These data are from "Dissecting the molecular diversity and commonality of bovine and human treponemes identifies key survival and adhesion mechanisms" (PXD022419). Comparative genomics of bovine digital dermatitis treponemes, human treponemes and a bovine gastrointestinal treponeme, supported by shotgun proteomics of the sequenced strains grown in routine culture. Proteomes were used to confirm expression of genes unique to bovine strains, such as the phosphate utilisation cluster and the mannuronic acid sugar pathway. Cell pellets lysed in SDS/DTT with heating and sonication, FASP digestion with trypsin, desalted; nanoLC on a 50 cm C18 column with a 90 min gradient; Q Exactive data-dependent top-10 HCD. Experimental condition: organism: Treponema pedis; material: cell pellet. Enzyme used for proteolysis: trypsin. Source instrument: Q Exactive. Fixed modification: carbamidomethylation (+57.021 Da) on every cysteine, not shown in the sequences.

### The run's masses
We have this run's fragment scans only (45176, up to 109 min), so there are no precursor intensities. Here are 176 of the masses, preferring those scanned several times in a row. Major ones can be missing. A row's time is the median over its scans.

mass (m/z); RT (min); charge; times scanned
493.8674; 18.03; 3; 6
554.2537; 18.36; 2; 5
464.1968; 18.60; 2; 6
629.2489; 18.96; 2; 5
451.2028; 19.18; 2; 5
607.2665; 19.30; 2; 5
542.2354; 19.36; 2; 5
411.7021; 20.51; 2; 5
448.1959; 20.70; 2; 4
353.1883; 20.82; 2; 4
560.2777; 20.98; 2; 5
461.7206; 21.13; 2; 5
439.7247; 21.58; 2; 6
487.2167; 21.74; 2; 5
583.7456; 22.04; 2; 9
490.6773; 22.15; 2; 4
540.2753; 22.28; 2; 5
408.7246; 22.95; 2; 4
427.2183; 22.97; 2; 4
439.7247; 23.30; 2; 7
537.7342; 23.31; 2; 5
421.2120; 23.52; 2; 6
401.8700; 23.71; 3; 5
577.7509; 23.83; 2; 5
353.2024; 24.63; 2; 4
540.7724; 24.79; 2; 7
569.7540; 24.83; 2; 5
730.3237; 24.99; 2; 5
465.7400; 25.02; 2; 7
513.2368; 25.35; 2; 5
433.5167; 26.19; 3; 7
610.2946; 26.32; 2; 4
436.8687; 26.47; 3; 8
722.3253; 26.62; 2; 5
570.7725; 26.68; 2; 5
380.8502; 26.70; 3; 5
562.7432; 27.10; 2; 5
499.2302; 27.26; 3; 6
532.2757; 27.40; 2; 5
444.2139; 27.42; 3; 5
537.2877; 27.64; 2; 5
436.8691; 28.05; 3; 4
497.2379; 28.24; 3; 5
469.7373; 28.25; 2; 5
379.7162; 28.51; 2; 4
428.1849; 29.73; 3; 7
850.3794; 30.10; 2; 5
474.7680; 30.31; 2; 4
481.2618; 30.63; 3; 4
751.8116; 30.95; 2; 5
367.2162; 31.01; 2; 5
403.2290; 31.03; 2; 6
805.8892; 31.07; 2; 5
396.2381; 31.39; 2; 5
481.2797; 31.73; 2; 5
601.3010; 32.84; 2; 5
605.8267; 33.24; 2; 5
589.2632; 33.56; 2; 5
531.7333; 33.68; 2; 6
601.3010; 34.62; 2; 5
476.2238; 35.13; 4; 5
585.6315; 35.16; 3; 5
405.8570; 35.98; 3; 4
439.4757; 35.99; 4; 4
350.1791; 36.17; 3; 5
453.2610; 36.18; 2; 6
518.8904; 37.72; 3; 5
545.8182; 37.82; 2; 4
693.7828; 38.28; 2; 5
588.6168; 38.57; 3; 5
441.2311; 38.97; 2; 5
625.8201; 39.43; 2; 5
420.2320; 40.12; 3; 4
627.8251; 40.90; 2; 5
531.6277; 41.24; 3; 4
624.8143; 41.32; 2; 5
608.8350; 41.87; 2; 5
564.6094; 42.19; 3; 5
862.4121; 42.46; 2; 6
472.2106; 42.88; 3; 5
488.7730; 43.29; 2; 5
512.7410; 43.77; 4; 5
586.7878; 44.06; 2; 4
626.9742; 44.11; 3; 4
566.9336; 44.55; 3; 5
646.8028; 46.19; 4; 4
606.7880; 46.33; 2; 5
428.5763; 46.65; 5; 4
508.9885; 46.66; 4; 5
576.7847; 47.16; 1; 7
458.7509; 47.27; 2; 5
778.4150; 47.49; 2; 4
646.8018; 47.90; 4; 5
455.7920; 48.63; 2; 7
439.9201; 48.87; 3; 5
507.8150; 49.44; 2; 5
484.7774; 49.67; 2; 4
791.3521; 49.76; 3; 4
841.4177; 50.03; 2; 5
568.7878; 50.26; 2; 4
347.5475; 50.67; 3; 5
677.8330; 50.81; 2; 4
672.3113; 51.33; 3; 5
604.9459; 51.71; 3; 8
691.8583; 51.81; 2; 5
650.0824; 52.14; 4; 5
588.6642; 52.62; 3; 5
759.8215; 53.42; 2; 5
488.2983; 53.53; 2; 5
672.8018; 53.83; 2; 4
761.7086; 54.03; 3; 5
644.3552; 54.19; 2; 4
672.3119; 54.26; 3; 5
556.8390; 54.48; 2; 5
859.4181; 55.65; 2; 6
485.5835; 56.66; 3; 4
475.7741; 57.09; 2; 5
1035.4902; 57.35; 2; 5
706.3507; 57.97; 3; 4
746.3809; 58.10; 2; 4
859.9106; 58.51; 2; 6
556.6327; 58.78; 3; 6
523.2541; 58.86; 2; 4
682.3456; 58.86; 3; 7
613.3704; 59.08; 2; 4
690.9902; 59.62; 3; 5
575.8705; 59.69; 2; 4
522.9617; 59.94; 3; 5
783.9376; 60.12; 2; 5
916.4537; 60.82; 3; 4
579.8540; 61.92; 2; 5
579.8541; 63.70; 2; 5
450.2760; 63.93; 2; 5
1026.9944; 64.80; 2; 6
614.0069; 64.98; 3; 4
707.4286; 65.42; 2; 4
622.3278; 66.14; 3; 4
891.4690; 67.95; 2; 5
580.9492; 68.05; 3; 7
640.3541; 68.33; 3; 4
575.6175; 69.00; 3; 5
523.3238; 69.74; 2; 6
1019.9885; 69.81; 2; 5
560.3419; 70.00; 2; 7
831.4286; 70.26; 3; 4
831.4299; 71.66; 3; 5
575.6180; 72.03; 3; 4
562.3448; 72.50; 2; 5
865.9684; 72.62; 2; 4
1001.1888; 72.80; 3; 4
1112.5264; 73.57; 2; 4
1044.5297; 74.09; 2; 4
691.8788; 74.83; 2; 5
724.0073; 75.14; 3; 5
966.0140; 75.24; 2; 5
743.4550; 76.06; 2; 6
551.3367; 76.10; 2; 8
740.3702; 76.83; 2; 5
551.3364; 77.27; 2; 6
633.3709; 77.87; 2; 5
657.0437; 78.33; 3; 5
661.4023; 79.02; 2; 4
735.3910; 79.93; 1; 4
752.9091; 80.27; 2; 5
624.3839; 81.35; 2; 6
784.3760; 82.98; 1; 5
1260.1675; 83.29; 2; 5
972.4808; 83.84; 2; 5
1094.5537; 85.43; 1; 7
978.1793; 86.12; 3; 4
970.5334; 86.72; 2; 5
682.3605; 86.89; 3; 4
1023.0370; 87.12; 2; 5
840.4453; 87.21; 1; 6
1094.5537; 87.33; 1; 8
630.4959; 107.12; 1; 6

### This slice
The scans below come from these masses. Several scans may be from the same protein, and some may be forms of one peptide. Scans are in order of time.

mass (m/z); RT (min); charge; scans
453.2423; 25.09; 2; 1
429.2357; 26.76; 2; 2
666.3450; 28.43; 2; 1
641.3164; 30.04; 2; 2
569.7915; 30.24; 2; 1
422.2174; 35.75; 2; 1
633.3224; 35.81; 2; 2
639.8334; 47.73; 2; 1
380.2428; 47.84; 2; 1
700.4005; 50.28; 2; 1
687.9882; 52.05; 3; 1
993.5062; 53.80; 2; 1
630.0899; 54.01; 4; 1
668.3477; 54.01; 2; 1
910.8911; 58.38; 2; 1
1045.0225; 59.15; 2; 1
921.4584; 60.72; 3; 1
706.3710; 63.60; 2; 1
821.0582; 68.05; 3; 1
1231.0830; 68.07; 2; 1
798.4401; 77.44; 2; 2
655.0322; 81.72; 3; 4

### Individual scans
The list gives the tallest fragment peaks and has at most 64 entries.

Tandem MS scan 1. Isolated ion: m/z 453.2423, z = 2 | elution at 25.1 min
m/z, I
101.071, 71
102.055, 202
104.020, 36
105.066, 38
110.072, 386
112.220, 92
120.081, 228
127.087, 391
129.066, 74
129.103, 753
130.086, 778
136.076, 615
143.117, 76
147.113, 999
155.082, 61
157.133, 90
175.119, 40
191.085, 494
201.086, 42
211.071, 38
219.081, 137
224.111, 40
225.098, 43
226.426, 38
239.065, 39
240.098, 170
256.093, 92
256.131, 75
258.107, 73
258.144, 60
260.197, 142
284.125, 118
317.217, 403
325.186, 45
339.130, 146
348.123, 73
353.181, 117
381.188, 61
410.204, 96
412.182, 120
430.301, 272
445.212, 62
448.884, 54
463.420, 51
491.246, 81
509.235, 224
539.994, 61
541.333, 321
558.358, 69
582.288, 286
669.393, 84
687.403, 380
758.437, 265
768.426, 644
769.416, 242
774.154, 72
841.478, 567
Assigned peaks: 147.113 (y1), 260.197 (y2), 317.217 (y3), 430.301 (y4), 558.358 (y5), 687.403 (y6), 758.437 (y7), 219.081 (b2), 348.123 (b3), 129.103 (y1-H2O), 130.086 (y1-NH3), 541.333 (y5-NH3), 669.393 (y6-H2O), 155.082 (b2-CH4SO), 284.125 (b3-CH4SO), 412.182 (b4-CH4SO), 582.288 (b6-CH4SO), 191.085 (a2), 101.071 (immonium Q), 102.055 (immonium E)
Candidate: M(+15.99)AEQLGIK (99%)

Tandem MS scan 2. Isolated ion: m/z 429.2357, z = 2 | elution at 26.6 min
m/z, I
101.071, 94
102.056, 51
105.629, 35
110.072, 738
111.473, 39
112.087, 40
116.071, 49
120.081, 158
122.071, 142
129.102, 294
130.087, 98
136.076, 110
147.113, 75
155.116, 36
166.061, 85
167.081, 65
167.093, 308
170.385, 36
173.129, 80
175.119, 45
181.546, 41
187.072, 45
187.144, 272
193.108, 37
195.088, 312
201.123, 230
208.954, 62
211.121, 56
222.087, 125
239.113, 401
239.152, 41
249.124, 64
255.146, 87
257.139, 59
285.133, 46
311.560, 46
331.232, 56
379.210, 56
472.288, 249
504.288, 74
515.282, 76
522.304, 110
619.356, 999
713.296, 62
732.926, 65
Assigned peaks: 116.071 (y1), 472.288 (y4), 619.356 (y5), 239.113 (b2), 255.146 (y2-NH3), 211.121 (a2), 173.129 (int(TV-CO)), 201.123 (int(TV)), 249.124 (int(FT)), 257.139 (int(HF-CO)), 285.133 (int(HF)), 110.072 (immonium H), 112.087 (immonium R-NH3), 120.081 (immonium F)
Candidate: THFTVRP (85%); alternatively something else (15%)

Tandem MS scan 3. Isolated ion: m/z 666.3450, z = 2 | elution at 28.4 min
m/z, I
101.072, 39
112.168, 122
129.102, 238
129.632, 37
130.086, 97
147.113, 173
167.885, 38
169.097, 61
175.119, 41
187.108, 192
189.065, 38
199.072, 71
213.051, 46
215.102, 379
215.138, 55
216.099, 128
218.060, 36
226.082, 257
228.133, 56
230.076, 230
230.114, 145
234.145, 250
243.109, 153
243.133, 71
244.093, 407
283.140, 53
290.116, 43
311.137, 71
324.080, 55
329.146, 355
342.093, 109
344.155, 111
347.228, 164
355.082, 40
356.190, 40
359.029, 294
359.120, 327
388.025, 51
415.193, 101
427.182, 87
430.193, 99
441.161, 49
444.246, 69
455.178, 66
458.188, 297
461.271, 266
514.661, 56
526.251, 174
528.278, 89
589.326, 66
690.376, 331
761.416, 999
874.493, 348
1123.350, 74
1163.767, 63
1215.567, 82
Assigned peaks: 147.113 (y1), 234.145 (y2), 347.228 (y3), 461.271 (y4), 589.326 (y5), 690.376 (y6), 761.416 (y7), 874.493 (y8), 215.102 (b2), 329.146 (b3), 458.188 (b4), 129.102 (y1-H2O), 130.086 (y1-NH3), 444.246 (y4-NH3), 311.137 (b3-H2O), 441.161 (b4-NH3), 187.108 (a2), 430.193 (a4), 215.138 (int(EI-CO)), 216.099 (int(NE-CO)), 226.082 (int(NE-H2O)), 228.133 (int(NL)), 230.076 (int(DN)), 230.114 (int(TQ)), 243.109 (int(QN)), 243.133 (int(EI)), 244.093 (int(NE)), 344.155 (int(TQN)), 356.190 (int(QNL)), 359.120 (int(DNE)), 415.193 (int(ATQN)), 101.072 (immonium Q)
Candidate: VDNEIATQNLSK (99%)

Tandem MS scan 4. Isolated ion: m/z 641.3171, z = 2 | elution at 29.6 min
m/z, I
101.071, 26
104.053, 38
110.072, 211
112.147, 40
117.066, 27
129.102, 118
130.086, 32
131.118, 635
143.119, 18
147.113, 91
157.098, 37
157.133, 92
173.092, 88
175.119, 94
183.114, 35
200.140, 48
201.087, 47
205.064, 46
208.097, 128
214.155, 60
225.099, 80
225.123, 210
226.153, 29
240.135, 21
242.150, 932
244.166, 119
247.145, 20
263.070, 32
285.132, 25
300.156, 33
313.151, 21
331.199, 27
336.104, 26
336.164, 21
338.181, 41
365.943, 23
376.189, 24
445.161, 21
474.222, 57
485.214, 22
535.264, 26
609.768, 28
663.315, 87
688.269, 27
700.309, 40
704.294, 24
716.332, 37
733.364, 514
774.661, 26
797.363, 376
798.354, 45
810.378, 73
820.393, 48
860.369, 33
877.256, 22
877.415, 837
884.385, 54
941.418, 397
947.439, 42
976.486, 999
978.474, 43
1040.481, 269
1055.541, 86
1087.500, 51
Assigned peaks: 175.119 (y1), 338.181 (y2), 485.214 (y3), 700.309 (y5), 797.363 (y6), 884.385 (y7), 941.418 (y8), 1040.481 (y9), 242.150 (b2), 535.264 (y4-CH4SO), 733.364 (y6-CH4SO), 820.393 (y7-CH4SO), 877.415 (y8-CH4SO), 976.486 (y9-CH4SO), 225.123 (b2-NH3), 214.155 (a2), 313.151 (int(PTN)), 101.071 (immonium Q), 104.053 (immonium M)
Candidate: LQVGSPTNM(+15.99)YR (99%)
Further peaks fit a co-eluting peptide: M(+15.99)GMHFTACSPK [z=2] - 147.113 (y1), 205.064 (b2), 244.166 (y2), 331.199 (y3), 336.104 (b3), 663.315 (y6), 810.378 (y7), 947.439 (y8)

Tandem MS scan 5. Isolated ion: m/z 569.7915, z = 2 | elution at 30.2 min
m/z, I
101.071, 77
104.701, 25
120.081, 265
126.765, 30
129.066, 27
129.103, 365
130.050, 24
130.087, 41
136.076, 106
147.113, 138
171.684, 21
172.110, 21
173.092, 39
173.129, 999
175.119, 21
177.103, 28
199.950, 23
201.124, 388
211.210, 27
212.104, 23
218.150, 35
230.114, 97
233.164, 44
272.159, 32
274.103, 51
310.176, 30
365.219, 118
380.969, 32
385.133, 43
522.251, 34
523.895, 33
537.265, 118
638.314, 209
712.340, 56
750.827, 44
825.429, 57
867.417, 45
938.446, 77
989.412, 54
Assigned peaks: 147.113 (y1), 218.150 (y2), 365.219 (y3), 537.265 (y5), 638.314 (y6), 867.417 (y8), 938.446 (y9), 201.124 (b2), 272.159 (b3), 129.103 (y1-H2O), 130.087 (y1-NH3), 173.129 (a2), 173.092 (int(AT)), 212.104 (int(TQ-H2O)), 230.114 (int(TQ)), 274.103 (int(TGD)), 101.071 (immonium Q), 120.081 (immonium F)
Candidate: SLATQTGDFAK (99%)

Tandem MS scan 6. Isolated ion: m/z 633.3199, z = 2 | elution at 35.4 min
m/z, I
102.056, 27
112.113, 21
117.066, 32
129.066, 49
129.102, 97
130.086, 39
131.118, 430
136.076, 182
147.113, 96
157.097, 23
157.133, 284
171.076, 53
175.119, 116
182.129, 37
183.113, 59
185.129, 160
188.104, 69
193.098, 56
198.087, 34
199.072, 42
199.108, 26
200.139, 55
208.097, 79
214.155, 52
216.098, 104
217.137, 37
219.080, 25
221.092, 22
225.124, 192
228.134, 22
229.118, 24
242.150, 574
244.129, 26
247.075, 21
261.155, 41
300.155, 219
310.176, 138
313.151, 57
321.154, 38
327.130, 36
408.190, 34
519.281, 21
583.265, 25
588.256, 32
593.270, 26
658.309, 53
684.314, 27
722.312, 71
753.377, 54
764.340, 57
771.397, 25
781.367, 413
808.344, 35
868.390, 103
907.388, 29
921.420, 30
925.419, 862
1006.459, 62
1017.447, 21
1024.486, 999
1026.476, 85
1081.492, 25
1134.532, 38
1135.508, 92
Against scan 4, the neutral mass is about 15.99 Da lighter. Recurring here: that scan's b2 and y1. Shifted by that mass: scan 4's y5 to 684.314, y6 to 781.367, y7 to 868.390, y8 to 925.419, y9 to 1024.486.
Assigned peaks: 175.119 (y1), 583.265 (y4), 684.314 (y5), 781.367 (y6), 868.390 (y7), 925.419 (y8), 1024.486 (y9), 242.150 (b2), 321.154 (y2-NH3), 764.340 (y6-NH3), 1134.532 (y10-H2O), 1135.508 (y10-NH3), 225.124 (b2-NH3), 214.155 (a2), 129.102 (int(VG-CO)), 157.097 (int(VG)), 188.104 (int(TN-CO)), 198.087 (int(TN-H2O)), 199.108 (int(PT)), 200.139 (int(QV-CO)), 216.098 (int(TN)), 228.134 (int(QV)), 244.129 (int(VGS)), 313.151 (int(PTN)), 136.076 (immonium Y)
Candidate: LQVGSPTNMYR (99%)

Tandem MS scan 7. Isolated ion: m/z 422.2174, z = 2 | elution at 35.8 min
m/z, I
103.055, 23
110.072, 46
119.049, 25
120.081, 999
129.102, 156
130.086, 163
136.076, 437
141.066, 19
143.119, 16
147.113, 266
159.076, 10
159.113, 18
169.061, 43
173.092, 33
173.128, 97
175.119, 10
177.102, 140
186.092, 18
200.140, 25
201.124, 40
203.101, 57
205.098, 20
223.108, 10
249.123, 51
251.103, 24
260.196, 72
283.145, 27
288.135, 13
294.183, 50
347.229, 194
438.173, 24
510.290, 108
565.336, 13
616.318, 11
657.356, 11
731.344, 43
Assigned peaks: 147.113 (y1), 260.196 (y2), 347.229 (y3), 510.290 (y4), 657.356 (y5), 129.102 (y1-H2O), 130.086 (y1-NH3), 169.061 (b2-H2O), 159.076 (a2), 173.128 (int(SL-CO)), 177.102 (int(GF-CO)), 201.124 (int(SL)), 205.098 (int(GF)), 223.108 (int(YS-CO)), 251.103 (int(YS)), 120.081 (immonium F), 136.076 (immonium Y)
Candidate: EGFYSLK (99%)

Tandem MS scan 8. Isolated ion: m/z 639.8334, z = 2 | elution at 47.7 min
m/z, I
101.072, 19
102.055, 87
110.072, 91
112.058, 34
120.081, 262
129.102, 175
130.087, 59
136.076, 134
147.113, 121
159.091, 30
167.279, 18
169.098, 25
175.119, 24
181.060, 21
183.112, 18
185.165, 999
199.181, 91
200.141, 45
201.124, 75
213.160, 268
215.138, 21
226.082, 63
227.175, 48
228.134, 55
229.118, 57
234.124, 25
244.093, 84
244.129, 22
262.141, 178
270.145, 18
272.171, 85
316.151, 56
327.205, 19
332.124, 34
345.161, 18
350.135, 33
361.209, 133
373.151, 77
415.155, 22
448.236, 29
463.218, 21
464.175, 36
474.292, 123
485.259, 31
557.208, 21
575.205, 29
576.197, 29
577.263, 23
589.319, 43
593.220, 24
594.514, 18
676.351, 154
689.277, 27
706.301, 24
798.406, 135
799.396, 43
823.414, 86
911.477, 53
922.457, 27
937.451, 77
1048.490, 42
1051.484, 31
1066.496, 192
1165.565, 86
Assigned peaks: 147.113 (y1), 262.141 (y2), 361.209 (y3), 474.292 (y4), 589.319 (y5), 676.351 (y6), 823.414 (y7), 937.451 (y8), 1066.496 (y9), 1165.565 (y10), 213.160 (b2), 129.102 (y1-H2O), 130.087 (y1-NH3), 244.129 (y2-H2O), 1048.490 (y9-H2O), 185.165 (a2), 201.124 (int(VE-CO)), 226.082 (int(EN-H2O)), 229.118 (int(VE)), 244.093 (int(EN)), 316.151 (int(SDL)), 332.124 (int(FSD-H2O)), 350.135 (int(FSD)), 463.218 (int(FSDL)), 464.175 (int(NFSD)), 102.055 (immonium E), 120.081 (immonium F)
Candidate: IVENFSDLVDK (99%)

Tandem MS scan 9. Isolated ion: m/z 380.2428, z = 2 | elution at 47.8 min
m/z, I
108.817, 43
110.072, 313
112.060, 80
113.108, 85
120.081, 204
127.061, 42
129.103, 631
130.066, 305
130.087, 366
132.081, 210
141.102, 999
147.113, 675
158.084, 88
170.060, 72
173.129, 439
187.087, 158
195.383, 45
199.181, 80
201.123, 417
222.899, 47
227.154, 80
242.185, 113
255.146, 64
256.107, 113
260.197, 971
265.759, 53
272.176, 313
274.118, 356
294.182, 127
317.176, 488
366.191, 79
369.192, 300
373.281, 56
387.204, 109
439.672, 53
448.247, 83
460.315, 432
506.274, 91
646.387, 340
Assigned peaks: 147.113 (y1), 260.197 (y2), 373.281 (y3), 460.315 (y4), 129.103 (y1-H2O), 130.087 (y1-NH3), 242.185 (y2-H2O), 369.192 (b4-H2O), 272.176 (a3)
Candidate: KNGSIIK (90%)

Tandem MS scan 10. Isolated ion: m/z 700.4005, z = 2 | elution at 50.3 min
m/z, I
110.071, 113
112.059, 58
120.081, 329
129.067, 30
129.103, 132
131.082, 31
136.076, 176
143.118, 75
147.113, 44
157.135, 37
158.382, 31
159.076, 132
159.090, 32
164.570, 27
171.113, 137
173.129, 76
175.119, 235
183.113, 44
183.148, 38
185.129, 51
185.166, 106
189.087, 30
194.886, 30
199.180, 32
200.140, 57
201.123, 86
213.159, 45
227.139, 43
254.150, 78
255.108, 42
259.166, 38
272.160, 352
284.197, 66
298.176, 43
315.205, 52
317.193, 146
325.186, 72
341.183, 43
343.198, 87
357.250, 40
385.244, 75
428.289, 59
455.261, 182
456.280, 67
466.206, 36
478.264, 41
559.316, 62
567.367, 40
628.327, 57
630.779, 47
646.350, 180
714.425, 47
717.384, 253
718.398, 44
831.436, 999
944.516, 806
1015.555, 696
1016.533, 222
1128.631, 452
Assigned peaks: 175.119 (y1), 317.193 (y3), 559.316 (y5), 646.350 (y6), 717.384 (y7), 831.436 (y8), 944.516 (y9), 1015.555 (y10), 1128.631 (y11), 159.076 (b2), 272.160 (b3), 385.244 (b4), 456.280 (b5), 254.150 (b3-H2O), 131.082 (a2), 357.250 (a4), 428.289 (a5), 143.118 (int(GI-CO)), 157.135 (int(LA-CO)), 171.113 (int(GI)), 173.129 (int(SI-CO)), 183.113 (int(SI-H2O)), 185.129 (int(LA)), 201.123 (int(SI)), 284.197 (int(GIL))
Candidate: TGILAINASIEAAR (99%)

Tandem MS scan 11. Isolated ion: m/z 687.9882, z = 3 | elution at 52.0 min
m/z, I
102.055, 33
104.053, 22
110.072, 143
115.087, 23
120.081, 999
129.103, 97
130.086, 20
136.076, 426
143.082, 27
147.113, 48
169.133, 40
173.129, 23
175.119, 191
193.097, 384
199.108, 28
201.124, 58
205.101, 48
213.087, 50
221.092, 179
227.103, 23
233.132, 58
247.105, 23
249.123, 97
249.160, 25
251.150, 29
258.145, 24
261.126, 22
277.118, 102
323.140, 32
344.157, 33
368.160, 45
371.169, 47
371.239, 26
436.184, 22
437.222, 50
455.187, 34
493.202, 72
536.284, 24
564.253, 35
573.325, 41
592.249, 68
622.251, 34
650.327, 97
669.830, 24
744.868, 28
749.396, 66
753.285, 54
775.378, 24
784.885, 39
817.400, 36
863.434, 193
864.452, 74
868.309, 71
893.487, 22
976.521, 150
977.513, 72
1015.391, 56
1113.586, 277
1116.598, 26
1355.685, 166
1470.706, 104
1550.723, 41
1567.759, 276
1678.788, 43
Assigned peaks: 147.113 (y1), 436.184 (y3), 493.202 (y4), 247.105 (y4^2+), 622.251 (y5), 753.285 (y6), 868.309 (y7), 1015.391 (y8), 129.103 (y1-H2O), 130.086 (y1-NH3), 258.145 (y2-H2O), 817.400 (b7-H2O), 102.055 (immonium E), 104.053 (immonium M), 120.081 (immonium F), 136.076 (immonium Y)
Candidate: IKEAEYTVLFDMEGCEK (90%)
Further peaks fit a co-eluting peptide: GYFEPDGGQHLNVNVFDR [z=3] - 175.119 (y1), 221.092 (b2), 368.160 (b3), 863.434 (y7), 976.521 (y8), 1470.706 (y13), 1567.759 (y14)

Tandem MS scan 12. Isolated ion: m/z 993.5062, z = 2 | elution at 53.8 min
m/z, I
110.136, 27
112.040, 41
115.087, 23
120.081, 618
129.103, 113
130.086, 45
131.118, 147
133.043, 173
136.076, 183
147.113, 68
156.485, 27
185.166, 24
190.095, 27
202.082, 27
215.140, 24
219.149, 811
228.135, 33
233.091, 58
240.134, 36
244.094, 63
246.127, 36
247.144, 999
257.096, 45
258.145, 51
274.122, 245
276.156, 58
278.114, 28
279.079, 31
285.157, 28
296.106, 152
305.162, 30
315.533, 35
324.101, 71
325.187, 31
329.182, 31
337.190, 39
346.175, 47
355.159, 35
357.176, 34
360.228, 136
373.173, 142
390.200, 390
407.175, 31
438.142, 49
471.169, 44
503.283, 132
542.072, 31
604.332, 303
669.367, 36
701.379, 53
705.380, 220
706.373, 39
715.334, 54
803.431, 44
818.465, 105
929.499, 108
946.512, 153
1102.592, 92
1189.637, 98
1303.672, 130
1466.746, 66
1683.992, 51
Assigned peaks: 147.113 (y1), 276.156 (y2), 390.200 (y3), 503.283 (y4), 604.332 (y5), 705.380 (y6), 818.465 (y7), 946.512 (y8), 1189.637 (y11), 1303.672 (y12), 1466.746 (y13), 247.144 (b2), 360.228 (b3), 129.103 (y1-H2O), 130.086 (y1-NH3), 258.145 (y2-H2O), 373.173 (y3-NH3), 929.499 (y8-NH3), 219.149 (a2), 202.082 (int(NS)), 215.140 (int(LT)), 228.135 (int(VQ)), 244.094 (int(NE)), 246.127 (int(IC-CO)), 274.122 (int(IC)), 278.114 (int(YN)), 285.157 (int(GVQ)), 296.106 (int(CY-CO)), 324.101 (int(CY)), 329.182 (int(TIN)), 357.176 (int(INE)), 438.142 (int(CYN)), 120.081 (immonium F), 133.043 (immonium C(cam)), 136.076 (immonium Y)
Candidate: FVICYNSGVQLTTINEK (99%)

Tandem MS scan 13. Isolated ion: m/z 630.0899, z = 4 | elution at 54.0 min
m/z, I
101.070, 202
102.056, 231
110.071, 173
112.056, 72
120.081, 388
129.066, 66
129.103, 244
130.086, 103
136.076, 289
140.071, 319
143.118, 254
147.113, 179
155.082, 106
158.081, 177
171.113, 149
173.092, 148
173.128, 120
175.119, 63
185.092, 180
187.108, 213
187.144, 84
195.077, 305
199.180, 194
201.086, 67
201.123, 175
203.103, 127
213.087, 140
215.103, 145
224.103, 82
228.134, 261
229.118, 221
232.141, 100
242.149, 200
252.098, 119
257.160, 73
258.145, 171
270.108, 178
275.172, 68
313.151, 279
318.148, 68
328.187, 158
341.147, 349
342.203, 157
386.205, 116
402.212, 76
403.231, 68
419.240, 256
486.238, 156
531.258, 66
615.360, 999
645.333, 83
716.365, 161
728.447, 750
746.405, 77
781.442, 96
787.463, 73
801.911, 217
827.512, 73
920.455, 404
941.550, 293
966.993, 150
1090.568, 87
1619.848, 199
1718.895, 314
Assigned peaks: 147.113 (y1), 275.172 (y2), 403.231 (y3), 787.463 (y7), 746.405 (y13^2+), 1619.848 (y14), 1718.895 (y15), 966.993 (y17^2+), 129.103 (y1-H2O), 130.086 (y1-NH3), 257.160 (y2-H2O), 258.145 (y2-NH3), 386.205 (y3-NH3), 801.911 (y14-NH3^2+), 213.087 (b2-H2O), 270.108 (b3-H2O), 341.147 (b4-H2O), 102.056 (a1), 203.103 (a2), 242.149 (int(GAI)), 328.187 (int(LDV)), 342.203 (int(ILD)), 101.070 (immonium Q), 110.071 (immonium H)
Candidate: ETGAILDVVQTSHEHLGTLLQQK (90%)
Further peaks fit a co-eluting peptide: LGM(+15.99)NVIPVPFR [z=2] - 171.113 (b2), 175.119 (y1), 318.148 (b3), 419.240 (y3), 531.258 (b5), 615.360 (y5), 728.447 (y6), 827.512 (y7)

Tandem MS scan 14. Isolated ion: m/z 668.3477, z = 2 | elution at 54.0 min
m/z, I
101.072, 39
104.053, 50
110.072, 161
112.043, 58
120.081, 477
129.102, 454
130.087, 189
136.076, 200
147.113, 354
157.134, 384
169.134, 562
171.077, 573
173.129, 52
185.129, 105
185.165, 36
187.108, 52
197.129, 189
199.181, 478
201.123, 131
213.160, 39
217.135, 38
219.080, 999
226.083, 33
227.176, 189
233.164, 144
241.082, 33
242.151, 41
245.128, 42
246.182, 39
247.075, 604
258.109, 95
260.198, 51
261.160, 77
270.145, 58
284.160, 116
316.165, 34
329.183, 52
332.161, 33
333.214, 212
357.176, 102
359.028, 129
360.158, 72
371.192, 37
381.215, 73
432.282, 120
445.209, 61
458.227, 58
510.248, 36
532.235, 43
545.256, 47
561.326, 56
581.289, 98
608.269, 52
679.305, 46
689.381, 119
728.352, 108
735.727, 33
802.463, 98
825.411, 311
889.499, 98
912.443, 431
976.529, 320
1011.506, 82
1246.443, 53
Assigned peaks: 147.113 (y1), 246.182 (y2), 333.214 (y3), 432.282 (y4), 561.326 (y5), 689.381 (y6), 802.463 (y7), 889.499 (y8), 976.529 (y9), 247.075 (b2), 360.158 (b3), 129.102 (y1-H2O), 130.087 (y1-NH3), 219.080 (a2), 332.161 (a3), 329.183 (int(SIQ)), 357.176 (int(QEV)), 371.192 (int(IQE)), 458.227 (int(SIQE)), 101.072 (immonium Q), 104.053 (immonium M)
Candidate: DMLSSIQEVSVK (99%)

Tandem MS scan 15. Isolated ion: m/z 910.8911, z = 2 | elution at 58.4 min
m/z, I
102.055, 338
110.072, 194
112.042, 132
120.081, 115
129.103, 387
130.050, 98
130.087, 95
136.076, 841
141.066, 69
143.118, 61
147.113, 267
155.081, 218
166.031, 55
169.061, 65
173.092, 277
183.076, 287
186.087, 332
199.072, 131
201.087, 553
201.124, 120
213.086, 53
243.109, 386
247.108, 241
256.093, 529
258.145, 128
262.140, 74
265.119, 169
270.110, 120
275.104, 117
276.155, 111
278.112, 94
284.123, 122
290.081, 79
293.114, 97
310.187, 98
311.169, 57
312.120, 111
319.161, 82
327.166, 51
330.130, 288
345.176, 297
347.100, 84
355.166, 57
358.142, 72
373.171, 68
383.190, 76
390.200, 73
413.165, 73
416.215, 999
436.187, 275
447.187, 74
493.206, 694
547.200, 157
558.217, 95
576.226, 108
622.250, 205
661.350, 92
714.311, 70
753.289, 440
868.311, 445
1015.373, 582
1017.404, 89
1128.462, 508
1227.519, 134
Against scan 11, the neutral mass is about 241.18 Da lighter. The peaks in common include that scan's y1, y3, y4, y5, y6, y7 and y8.
Assigned peaks: 147.113 (y1), 276.155 (y2), 436.187 (y3), 493.206 (y4), 622.250 (y5), 753.289 (y6), 868.311 (y7), 1015.373 (y8), 1128.462 (y9), 1227.519 (y10), 201.087 (b2), 330.130 (b3), 129.103 (y1-H2O), 130.087 (y1-NH3), 258.145 (y2-H2O), 183.076 (b2-H2O), 312.120 (b3-H2O), 576.226 (b5-H2O), 102.055 (a1), 173.092 (a2), 201.124 (int(TV)), 247.108 (int(YT-H2O)), 265.119 (int(YT)), 275.104 (int(EY-H2O)), 290.081 (int(CE)), 293.114 (int(EY)), 347.100 (int(EGC)), 120.081 (immonium F), 136.076 (immonium Y)
Candidate: EAEYTVLFDMEGCEK (99%)

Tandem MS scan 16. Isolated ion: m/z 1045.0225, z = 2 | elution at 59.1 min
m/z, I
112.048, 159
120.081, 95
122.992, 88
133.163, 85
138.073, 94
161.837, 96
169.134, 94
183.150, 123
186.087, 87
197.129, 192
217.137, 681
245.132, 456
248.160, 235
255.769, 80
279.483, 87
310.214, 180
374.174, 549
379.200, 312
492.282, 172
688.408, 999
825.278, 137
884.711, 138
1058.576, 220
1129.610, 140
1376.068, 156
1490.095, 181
Assigned peaks: 248.160 (y2), 379.200 (y3), 492.282 (y4), 688.408 (y6), 1058.576 (y9), 1129.610 (y10), 245.132 (b2), 374.174 (b3), 217.137 (a2), 169.134 (int(PV-CO)), 186.087 (int(GQ)), 197.129 (int(PV)), 310.214 (int(IPV))
Candidate: MIEVNGMGQACPIPVIMTK (90%)

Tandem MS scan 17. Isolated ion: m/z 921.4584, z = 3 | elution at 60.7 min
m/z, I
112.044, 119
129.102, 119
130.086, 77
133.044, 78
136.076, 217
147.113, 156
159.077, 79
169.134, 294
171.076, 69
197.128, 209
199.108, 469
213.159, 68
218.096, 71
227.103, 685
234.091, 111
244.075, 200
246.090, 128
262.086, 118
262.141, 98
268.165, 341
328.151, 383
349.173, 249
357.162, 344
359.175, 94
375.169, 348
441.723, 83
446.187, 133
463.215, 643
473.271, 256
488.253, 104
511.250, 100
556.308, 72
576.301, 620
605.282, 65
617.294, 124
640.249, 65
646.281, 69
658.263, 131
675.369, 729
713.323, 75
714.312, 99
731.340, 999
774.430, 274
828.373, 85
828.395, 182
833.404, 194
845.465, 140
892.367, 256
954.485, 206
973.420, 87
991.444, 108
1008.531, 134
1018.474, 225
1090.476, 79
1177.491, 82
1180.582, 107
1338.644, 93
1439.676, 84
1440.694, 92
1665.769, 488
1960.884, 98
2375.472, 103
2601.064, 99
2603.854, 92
Assigned peaks: 147.113 (y1), 262.141 (y2), 349.173 (y3), 463.215 (y4), 576.301 (y5), 675.369 (y6), 774.430 (y7), 845.465 (y8), 1008.531 (y9), 1180.582 (y11), 1338.644 (y13), 1439.676 (y14), 1665.769 (y16), 833.404 (y16^2+), 262.086 (b2), 375.169 (b3), 488.253 (b4), 617.294 (b5), 731.340 (b6), 828.395 (b7), 129.102 (y1-H2O), 130.086 (y1-NH3), 446.187 (y4-NH3), 244.075 (b2-H2O), 357.162 (b3-H2O), 713.323 (b6-H2O), 714.312 (b6-NH3), 133.044 (a1), 234.091 (a2), 159.077 (int(TG)), 169.134 (int(PV-CO)), 197.128 (int(PV)), 199.108 (int(PE-CO)), 213.159 (int(VI)), 227.103 (int(PE)), 268.165 (int(PVA)), 328.151 (int(PET)), 136.076 (immonium Y)
Candidate: CTLLENPVAVPETGTGDYAVVINSDK (99%)

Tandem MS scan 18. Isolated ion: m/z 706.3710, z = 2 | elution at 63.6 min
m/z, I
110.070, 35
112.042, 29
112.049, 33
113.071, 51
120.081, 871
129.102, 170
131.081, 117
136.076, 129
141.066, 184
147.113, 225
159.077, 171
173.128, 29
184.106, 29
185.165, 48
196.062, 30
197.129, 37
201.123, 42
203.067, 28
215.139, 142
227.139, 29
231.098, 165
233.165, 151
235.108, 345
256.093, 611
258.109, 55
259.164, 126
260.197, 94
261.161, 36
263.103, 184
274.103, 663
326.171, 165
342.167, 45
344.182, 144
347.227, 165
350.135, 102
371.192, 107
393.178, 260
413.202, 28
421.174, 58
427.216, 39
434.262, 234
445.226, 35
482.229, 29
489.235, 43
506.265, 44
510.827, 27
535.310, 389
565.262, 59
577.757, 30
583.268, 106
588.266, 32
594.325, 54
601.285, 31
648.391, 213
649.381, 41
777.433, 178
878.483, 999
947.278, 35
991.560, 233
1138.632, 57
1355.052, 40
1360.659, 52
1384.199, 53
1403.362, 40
Assigned peaks: 147.113 (y1), 260.197 (y2), 347.227 (y3), 434.262 (y4), 535.310 (y5), 648.391 (y6), 777.433 (y7), 878.483 (y8), 991.560 (y9), 1138.632 (y10), 159.077 (b2), 274.103 (b3), 421.174 (b4), 129.102 (y1-H2O), 141.066 (b2-H2O), 256.093 (b3-H2O), 131.081 (a2), 393.178 (a4), 173.128 (int(SI-CO)), 197.129 (int(LT-H2O)), 201.123 (int(SI)), 203.067 (int(SD)), 215.139 (int(LT)), 231.098 (int(TE)), 233.165 (int(FL-CO)), 235.108 (int(DF-CO)), 261.161 (int(FL)), 263.103 (int(DF)), 326.171 (int(LTE-H2O)), 344.182 (int(LTE)), 350.135 (int(SDF)), 445.226 (int(TEIT)), 120.081 (immonium F)
Candidate: ASDFLTEITSSIK (99%)

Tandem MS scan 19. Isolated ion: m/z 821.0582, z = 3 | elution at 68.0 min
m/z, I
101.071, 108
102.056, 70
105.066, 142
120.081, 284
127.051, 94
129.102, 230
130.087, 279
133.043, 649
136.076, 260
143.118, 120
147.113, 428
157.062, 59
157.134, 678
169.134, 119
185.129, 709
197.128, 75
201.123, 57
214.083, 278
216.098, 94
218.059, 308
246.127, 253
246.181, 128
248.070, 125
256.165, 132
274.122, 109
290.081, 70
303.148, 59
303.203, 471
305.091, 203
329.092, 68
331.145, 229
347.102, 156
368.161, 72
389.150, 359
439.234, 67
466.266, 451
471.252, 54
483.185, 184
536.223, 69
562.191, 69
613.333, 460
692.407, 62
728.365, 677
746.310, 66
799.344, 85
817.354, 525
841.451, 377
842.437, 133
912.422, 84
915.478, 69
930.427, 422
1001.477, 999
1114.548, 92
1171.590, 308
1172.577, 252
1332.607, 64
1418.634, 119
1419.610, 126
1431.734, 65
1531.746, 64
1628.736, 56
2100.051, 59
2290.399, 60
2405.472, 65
Assigned peaks: 147.113 (y1), 246.181 (y2), 303.203 (y3), 466.266 (y4), 613.333 (y5), 728.365 (y6), 841.451 (y7), 1001.477 (y8), 1114.548 (y9), 1171.590 (y10), 1418.634 (y12), 1531.746 (y13), 185.129 (b2), 256.165 (b3), 471.252 (b5), 817.354 (b8), 930.427 (b9), 129.102 (y1-H2O), 130.087 (y1-NH3), 799.344 (b8-H2O), 912.422 (b9-H2O), 157.134 (a2), 201.123 (int(LS)), 216.098 (int(SQ)), 218.059 (int(GC)), 246.127 (int(LC-CO)), 248.070 (int(SC)), 274.122 (int(LC)), 290.081 (int(CE)), 305.091 (int(SCG)), 329.092 (int(GCE-H2O)), 331.145 (int(CGL)), 347.102 (int(GCE)), 368.161 (int(FYG)), 389.150 (int(CLD)), 483.185 (int(DFYG)), 101.071 (immonium Q), 102.056 (immonium E), 120.081 (immonium F), 133.043 (immonium C(cam)), 136.076 (immonium Y)
Candidate: ALASQGCEILSCGLCLDFYGVK (99%)

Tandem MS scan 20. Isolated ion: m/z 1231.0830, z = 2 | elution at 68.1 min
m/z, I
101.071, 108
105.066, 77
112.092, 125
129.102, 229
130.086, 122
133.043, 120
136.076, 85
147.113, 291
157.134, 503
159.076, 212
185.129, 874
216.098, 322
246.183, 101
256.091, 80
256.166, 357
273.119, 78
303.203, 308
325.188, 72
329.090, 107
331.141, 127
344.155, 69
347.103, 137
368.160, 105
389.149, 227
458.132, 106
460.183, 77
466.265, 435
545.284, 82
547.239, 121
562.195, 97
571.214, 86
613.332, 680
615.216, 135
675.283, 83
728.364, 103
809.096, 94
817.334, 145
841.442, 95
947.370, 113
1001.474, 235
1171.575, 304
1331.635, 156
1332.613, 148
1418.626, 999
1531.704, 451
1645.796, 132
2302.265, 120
The same neutral mass as scan 19, in a different charge state and at about the same time. Shared peaks include that scan's y3, y4, y5, y6, y7, y8, y10 and y12.
Assigned peaks: 147.113 (y1), 246.183 (y2), 303.203 (y3), 466.265 (y4), 613.332 (y5), 728.364 (y6), 841.442 (y7), 1001.474 (y8), 1171.575 (y10), 1418.626 (y12), 1531.704 (y13), 185.129 (b2), 256.166 (b3), 129.102 (y1-H2O), 130.086 (y1-NH3), 325.188 (b4-H2O), 157.134 (a2), 159.076 (int(AS)), 216.098 (int(SQ)), 273.119 (int(SQG)), 329.090 (int(GCE-H2O)), 331.141 (int(CGL)), 344.155 (int(ASQG)), 347.103 (int(GCE)), 368.160 (int(FYG)), 389.149 (int(CLD)), 460.183 (int(GCEI)), 101.071 (immonium Q), 133.043 (immonium C(cam)), 136.076 (immonium Y)
Candidate: ALASQGCEILSCGLCLDFYGVK (99%)

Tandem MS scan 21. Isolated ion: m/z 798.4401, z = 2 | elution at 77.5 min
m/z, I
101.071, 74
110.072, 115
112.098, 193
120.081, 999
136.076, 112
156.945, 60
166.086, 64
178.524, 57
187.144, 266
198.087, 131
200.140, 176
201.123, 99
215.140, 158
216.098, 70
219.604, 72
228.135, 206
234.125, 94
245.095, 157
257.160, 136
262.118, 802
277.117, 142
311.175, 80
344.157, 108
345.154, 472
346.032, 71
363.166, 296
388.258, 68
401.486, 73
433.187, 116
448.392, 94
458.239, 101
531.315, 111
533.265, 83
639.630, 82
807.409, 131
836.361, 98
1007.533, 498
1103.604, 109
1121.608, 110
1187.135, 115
Assigned peaks: 388.258 (y3), 531.315 (y4), 807.409 (y6), 1007.533 (y8), 262.118 (b2), 363.166 (b3), 257.160 (y2-H2O), 1103.604 (y9-NH3), 245.095 (b2-NH3), 345.154 (b3-H2O), 458.239 (b4-H2O), 234.125 (a2), 187.144 (int(TI-CO)), 198.087 (int(NT-H2O)), 201.123 (int(LS)), 215.140 (int(TI)), 216.098 (int(NT)), 277.117 (int(FE)), 101.071 (immonium Q), 120.081 (immonium F)
Candidate: FNTILSLFEE(+14.02)IQK (85%); alternatively something else (15%)

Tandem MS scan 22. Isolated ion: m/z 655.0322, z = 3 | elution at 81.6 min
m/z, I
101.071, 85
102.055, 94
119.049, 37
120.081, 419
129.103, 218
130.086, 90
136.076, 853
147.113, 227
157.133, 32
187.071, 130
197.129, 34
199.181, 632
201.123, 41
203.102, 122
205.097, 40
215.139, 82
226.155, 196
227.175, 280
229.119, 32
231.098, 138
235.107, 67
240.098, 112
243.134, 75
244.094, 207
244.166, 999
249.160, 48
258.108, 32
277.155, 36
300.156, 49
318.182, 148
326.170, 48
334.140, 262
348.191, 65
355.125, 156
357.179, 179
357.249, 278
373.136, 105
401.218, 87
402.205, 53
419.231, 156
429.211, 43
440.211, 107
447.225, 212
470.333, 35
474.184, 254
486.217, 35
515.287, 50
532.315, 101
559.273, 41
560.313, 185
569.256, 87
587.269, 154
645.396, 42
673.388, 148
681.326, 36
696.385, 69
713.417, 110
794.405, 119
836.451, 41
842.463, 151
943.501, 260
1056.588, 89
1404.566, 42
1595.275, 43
Assigned peaks: 147.113 (y1), 244.166 (y2), 357.249 (y3), 470.333 (y4), 713.417 (y6), 842.463 (y7), 943.501 (y8), 1056.588 (y9), 227.175 (b2), 560.313 (b5), 673.388 (b6), 836.451 (b7), 129.103 (y1-H2O), 130.086 (y1-NH3), 226.155 (y2-H2O), 696.385 (y6-NH3), 199.181 (a2), 532.315 (a5), 645.396 (a6), 187.071 (int(EG)), 197.129 (int(LT-H2O)), 201.123 (int(DI-CO)), 203.102 (int(TE-CO)), 205.097 (int(GF)), 215.139 (int(LT)), 229.119 (int(DI)), 231.098 (int(TE)), 235.107 (int(YA)), 240.098 (int(EQ-H2O)), 243.134 (int(LE)), 244.094 (int(QD)), 249.160 (int(IY-CO)), 258.108 (int(EQ)), 277.155 (int(IY)), 300.156 (int(LEG)), 318.182 (int(GFI)), 334.140 (int(EGF)), 348.191 (int(IYA)), 355.125 (int(EQD-H2O)), 357.179 (int(QDI)), 373.136 (int(EQD)), 447.225 (int(LEGF)), 474.184 (int(TEQD)), 486.217 (int(EQDI)), 101.071 (immonium Q), 102.055 (immonium E), 120.081 (immonium F), 136.076 (immonium Y)
Candidate: LLEGFIYALTEQDILPK (99%)

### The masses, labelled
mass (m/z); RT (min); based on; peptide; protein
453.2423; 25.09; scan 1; M(+15.99)AEQLGIK; SirA family protein (S6A8E5)
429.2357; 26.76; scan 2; THFTVRP; SirA family protein (S6A8E5)
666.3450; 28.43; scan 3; VDNEIATQNLSK; SirA family protein (S6A8E5)
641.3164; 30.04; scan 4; LQVGSPTNM(+15.99)YR; SirA family protein (S6A8E5)
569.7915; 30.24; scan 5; SLATQTGDFAK; Methyl-accepting chemotaxis protein (S6A577)
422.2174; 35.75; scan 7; EGFYSLK; Methyl-accepting chemotaxis protein (S6A577)
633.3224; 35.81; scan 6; LQVGSPTNMYR; SirA family protein (S6A8E5)
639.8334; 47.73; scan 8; IVENFSDLVDK; Methyl-accepting chemotaxis protein (S6A577)
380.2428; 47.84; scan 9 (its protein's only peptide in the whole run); KNGSIIK; Galactose mutarotase (A0A1I3M955) (rests on one peptide)
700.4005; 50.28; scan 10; TGILAINASIEAAR; Methyl-accepting chemotaxis protein (S6A577)
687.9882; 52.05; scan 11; IKEAEYTVLFDMEGCEK; SirA family protein (S6A8E5)
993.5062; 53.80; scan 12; FVICYNSGVQLTTINEK; SirA family protein (S6A8E5)
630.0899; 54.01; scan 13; ETGAILDVVQTSHEHLGTLLQQK; Methyl-accepting chemotaxis protein (S6A577)
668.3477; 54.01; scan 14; DMLSSIQEVSVK; Methyl-accepting chemotaxis protein (S6A577)
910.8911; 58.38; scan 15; EAEYTVLFDMEGCEK; SirA family protein (S6A8E5)
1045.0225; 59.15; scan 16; MIEVNGMGQACPIPVIMTK; SirA family protein (S6A8E5)
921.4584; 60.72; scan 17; CTLLENPVAVPETGTGDYAVVINSDK; SirA family protein (S6A8E5)
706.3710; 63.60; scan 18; ASDFLTEITSSIK; Methyl-accepting chemotaxis protein (S6A577)
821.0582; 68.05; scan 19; ALASQGCEILSCGLCLDFYGVK; SirA family protein (S6A8E5)
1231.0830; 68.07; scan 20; ALASQGCEILSCGLCLDFYGVK; SirA family protein (S6A8E5)
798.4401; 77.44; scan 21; FNTILSLFEE(+14.02)IQK; Methyl-accepting chemotaxis protein (S6A577)
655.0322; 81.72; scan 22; LLEGFIYALTEQDILPK; SirA family protein (S6A8E5)

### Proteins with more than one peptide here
- Scans 1, 2, 3, 4, 6, 11, 12, 15, 16, 17, 19, 20 and 22: 11 peptides of SirA family protein (TPE_1194, S6A8E5, Treponema pedis). These scans cover residues 1-19, 35-54, 60-102, 114-147, 154-175, 178-188 and 195-201 of its 201 residues.
- Scans 5, 7, 8, 10, 13, 14, 18 and 21: 8 peptides of Methyl-accepting chemotaxis protein (TPE_2659, S6A577, Treponema pedis). These scans cover residues 8-18, 51-63, 126-151, 168-178, 229-241, 249-255 and 263-285 of its 285 residues.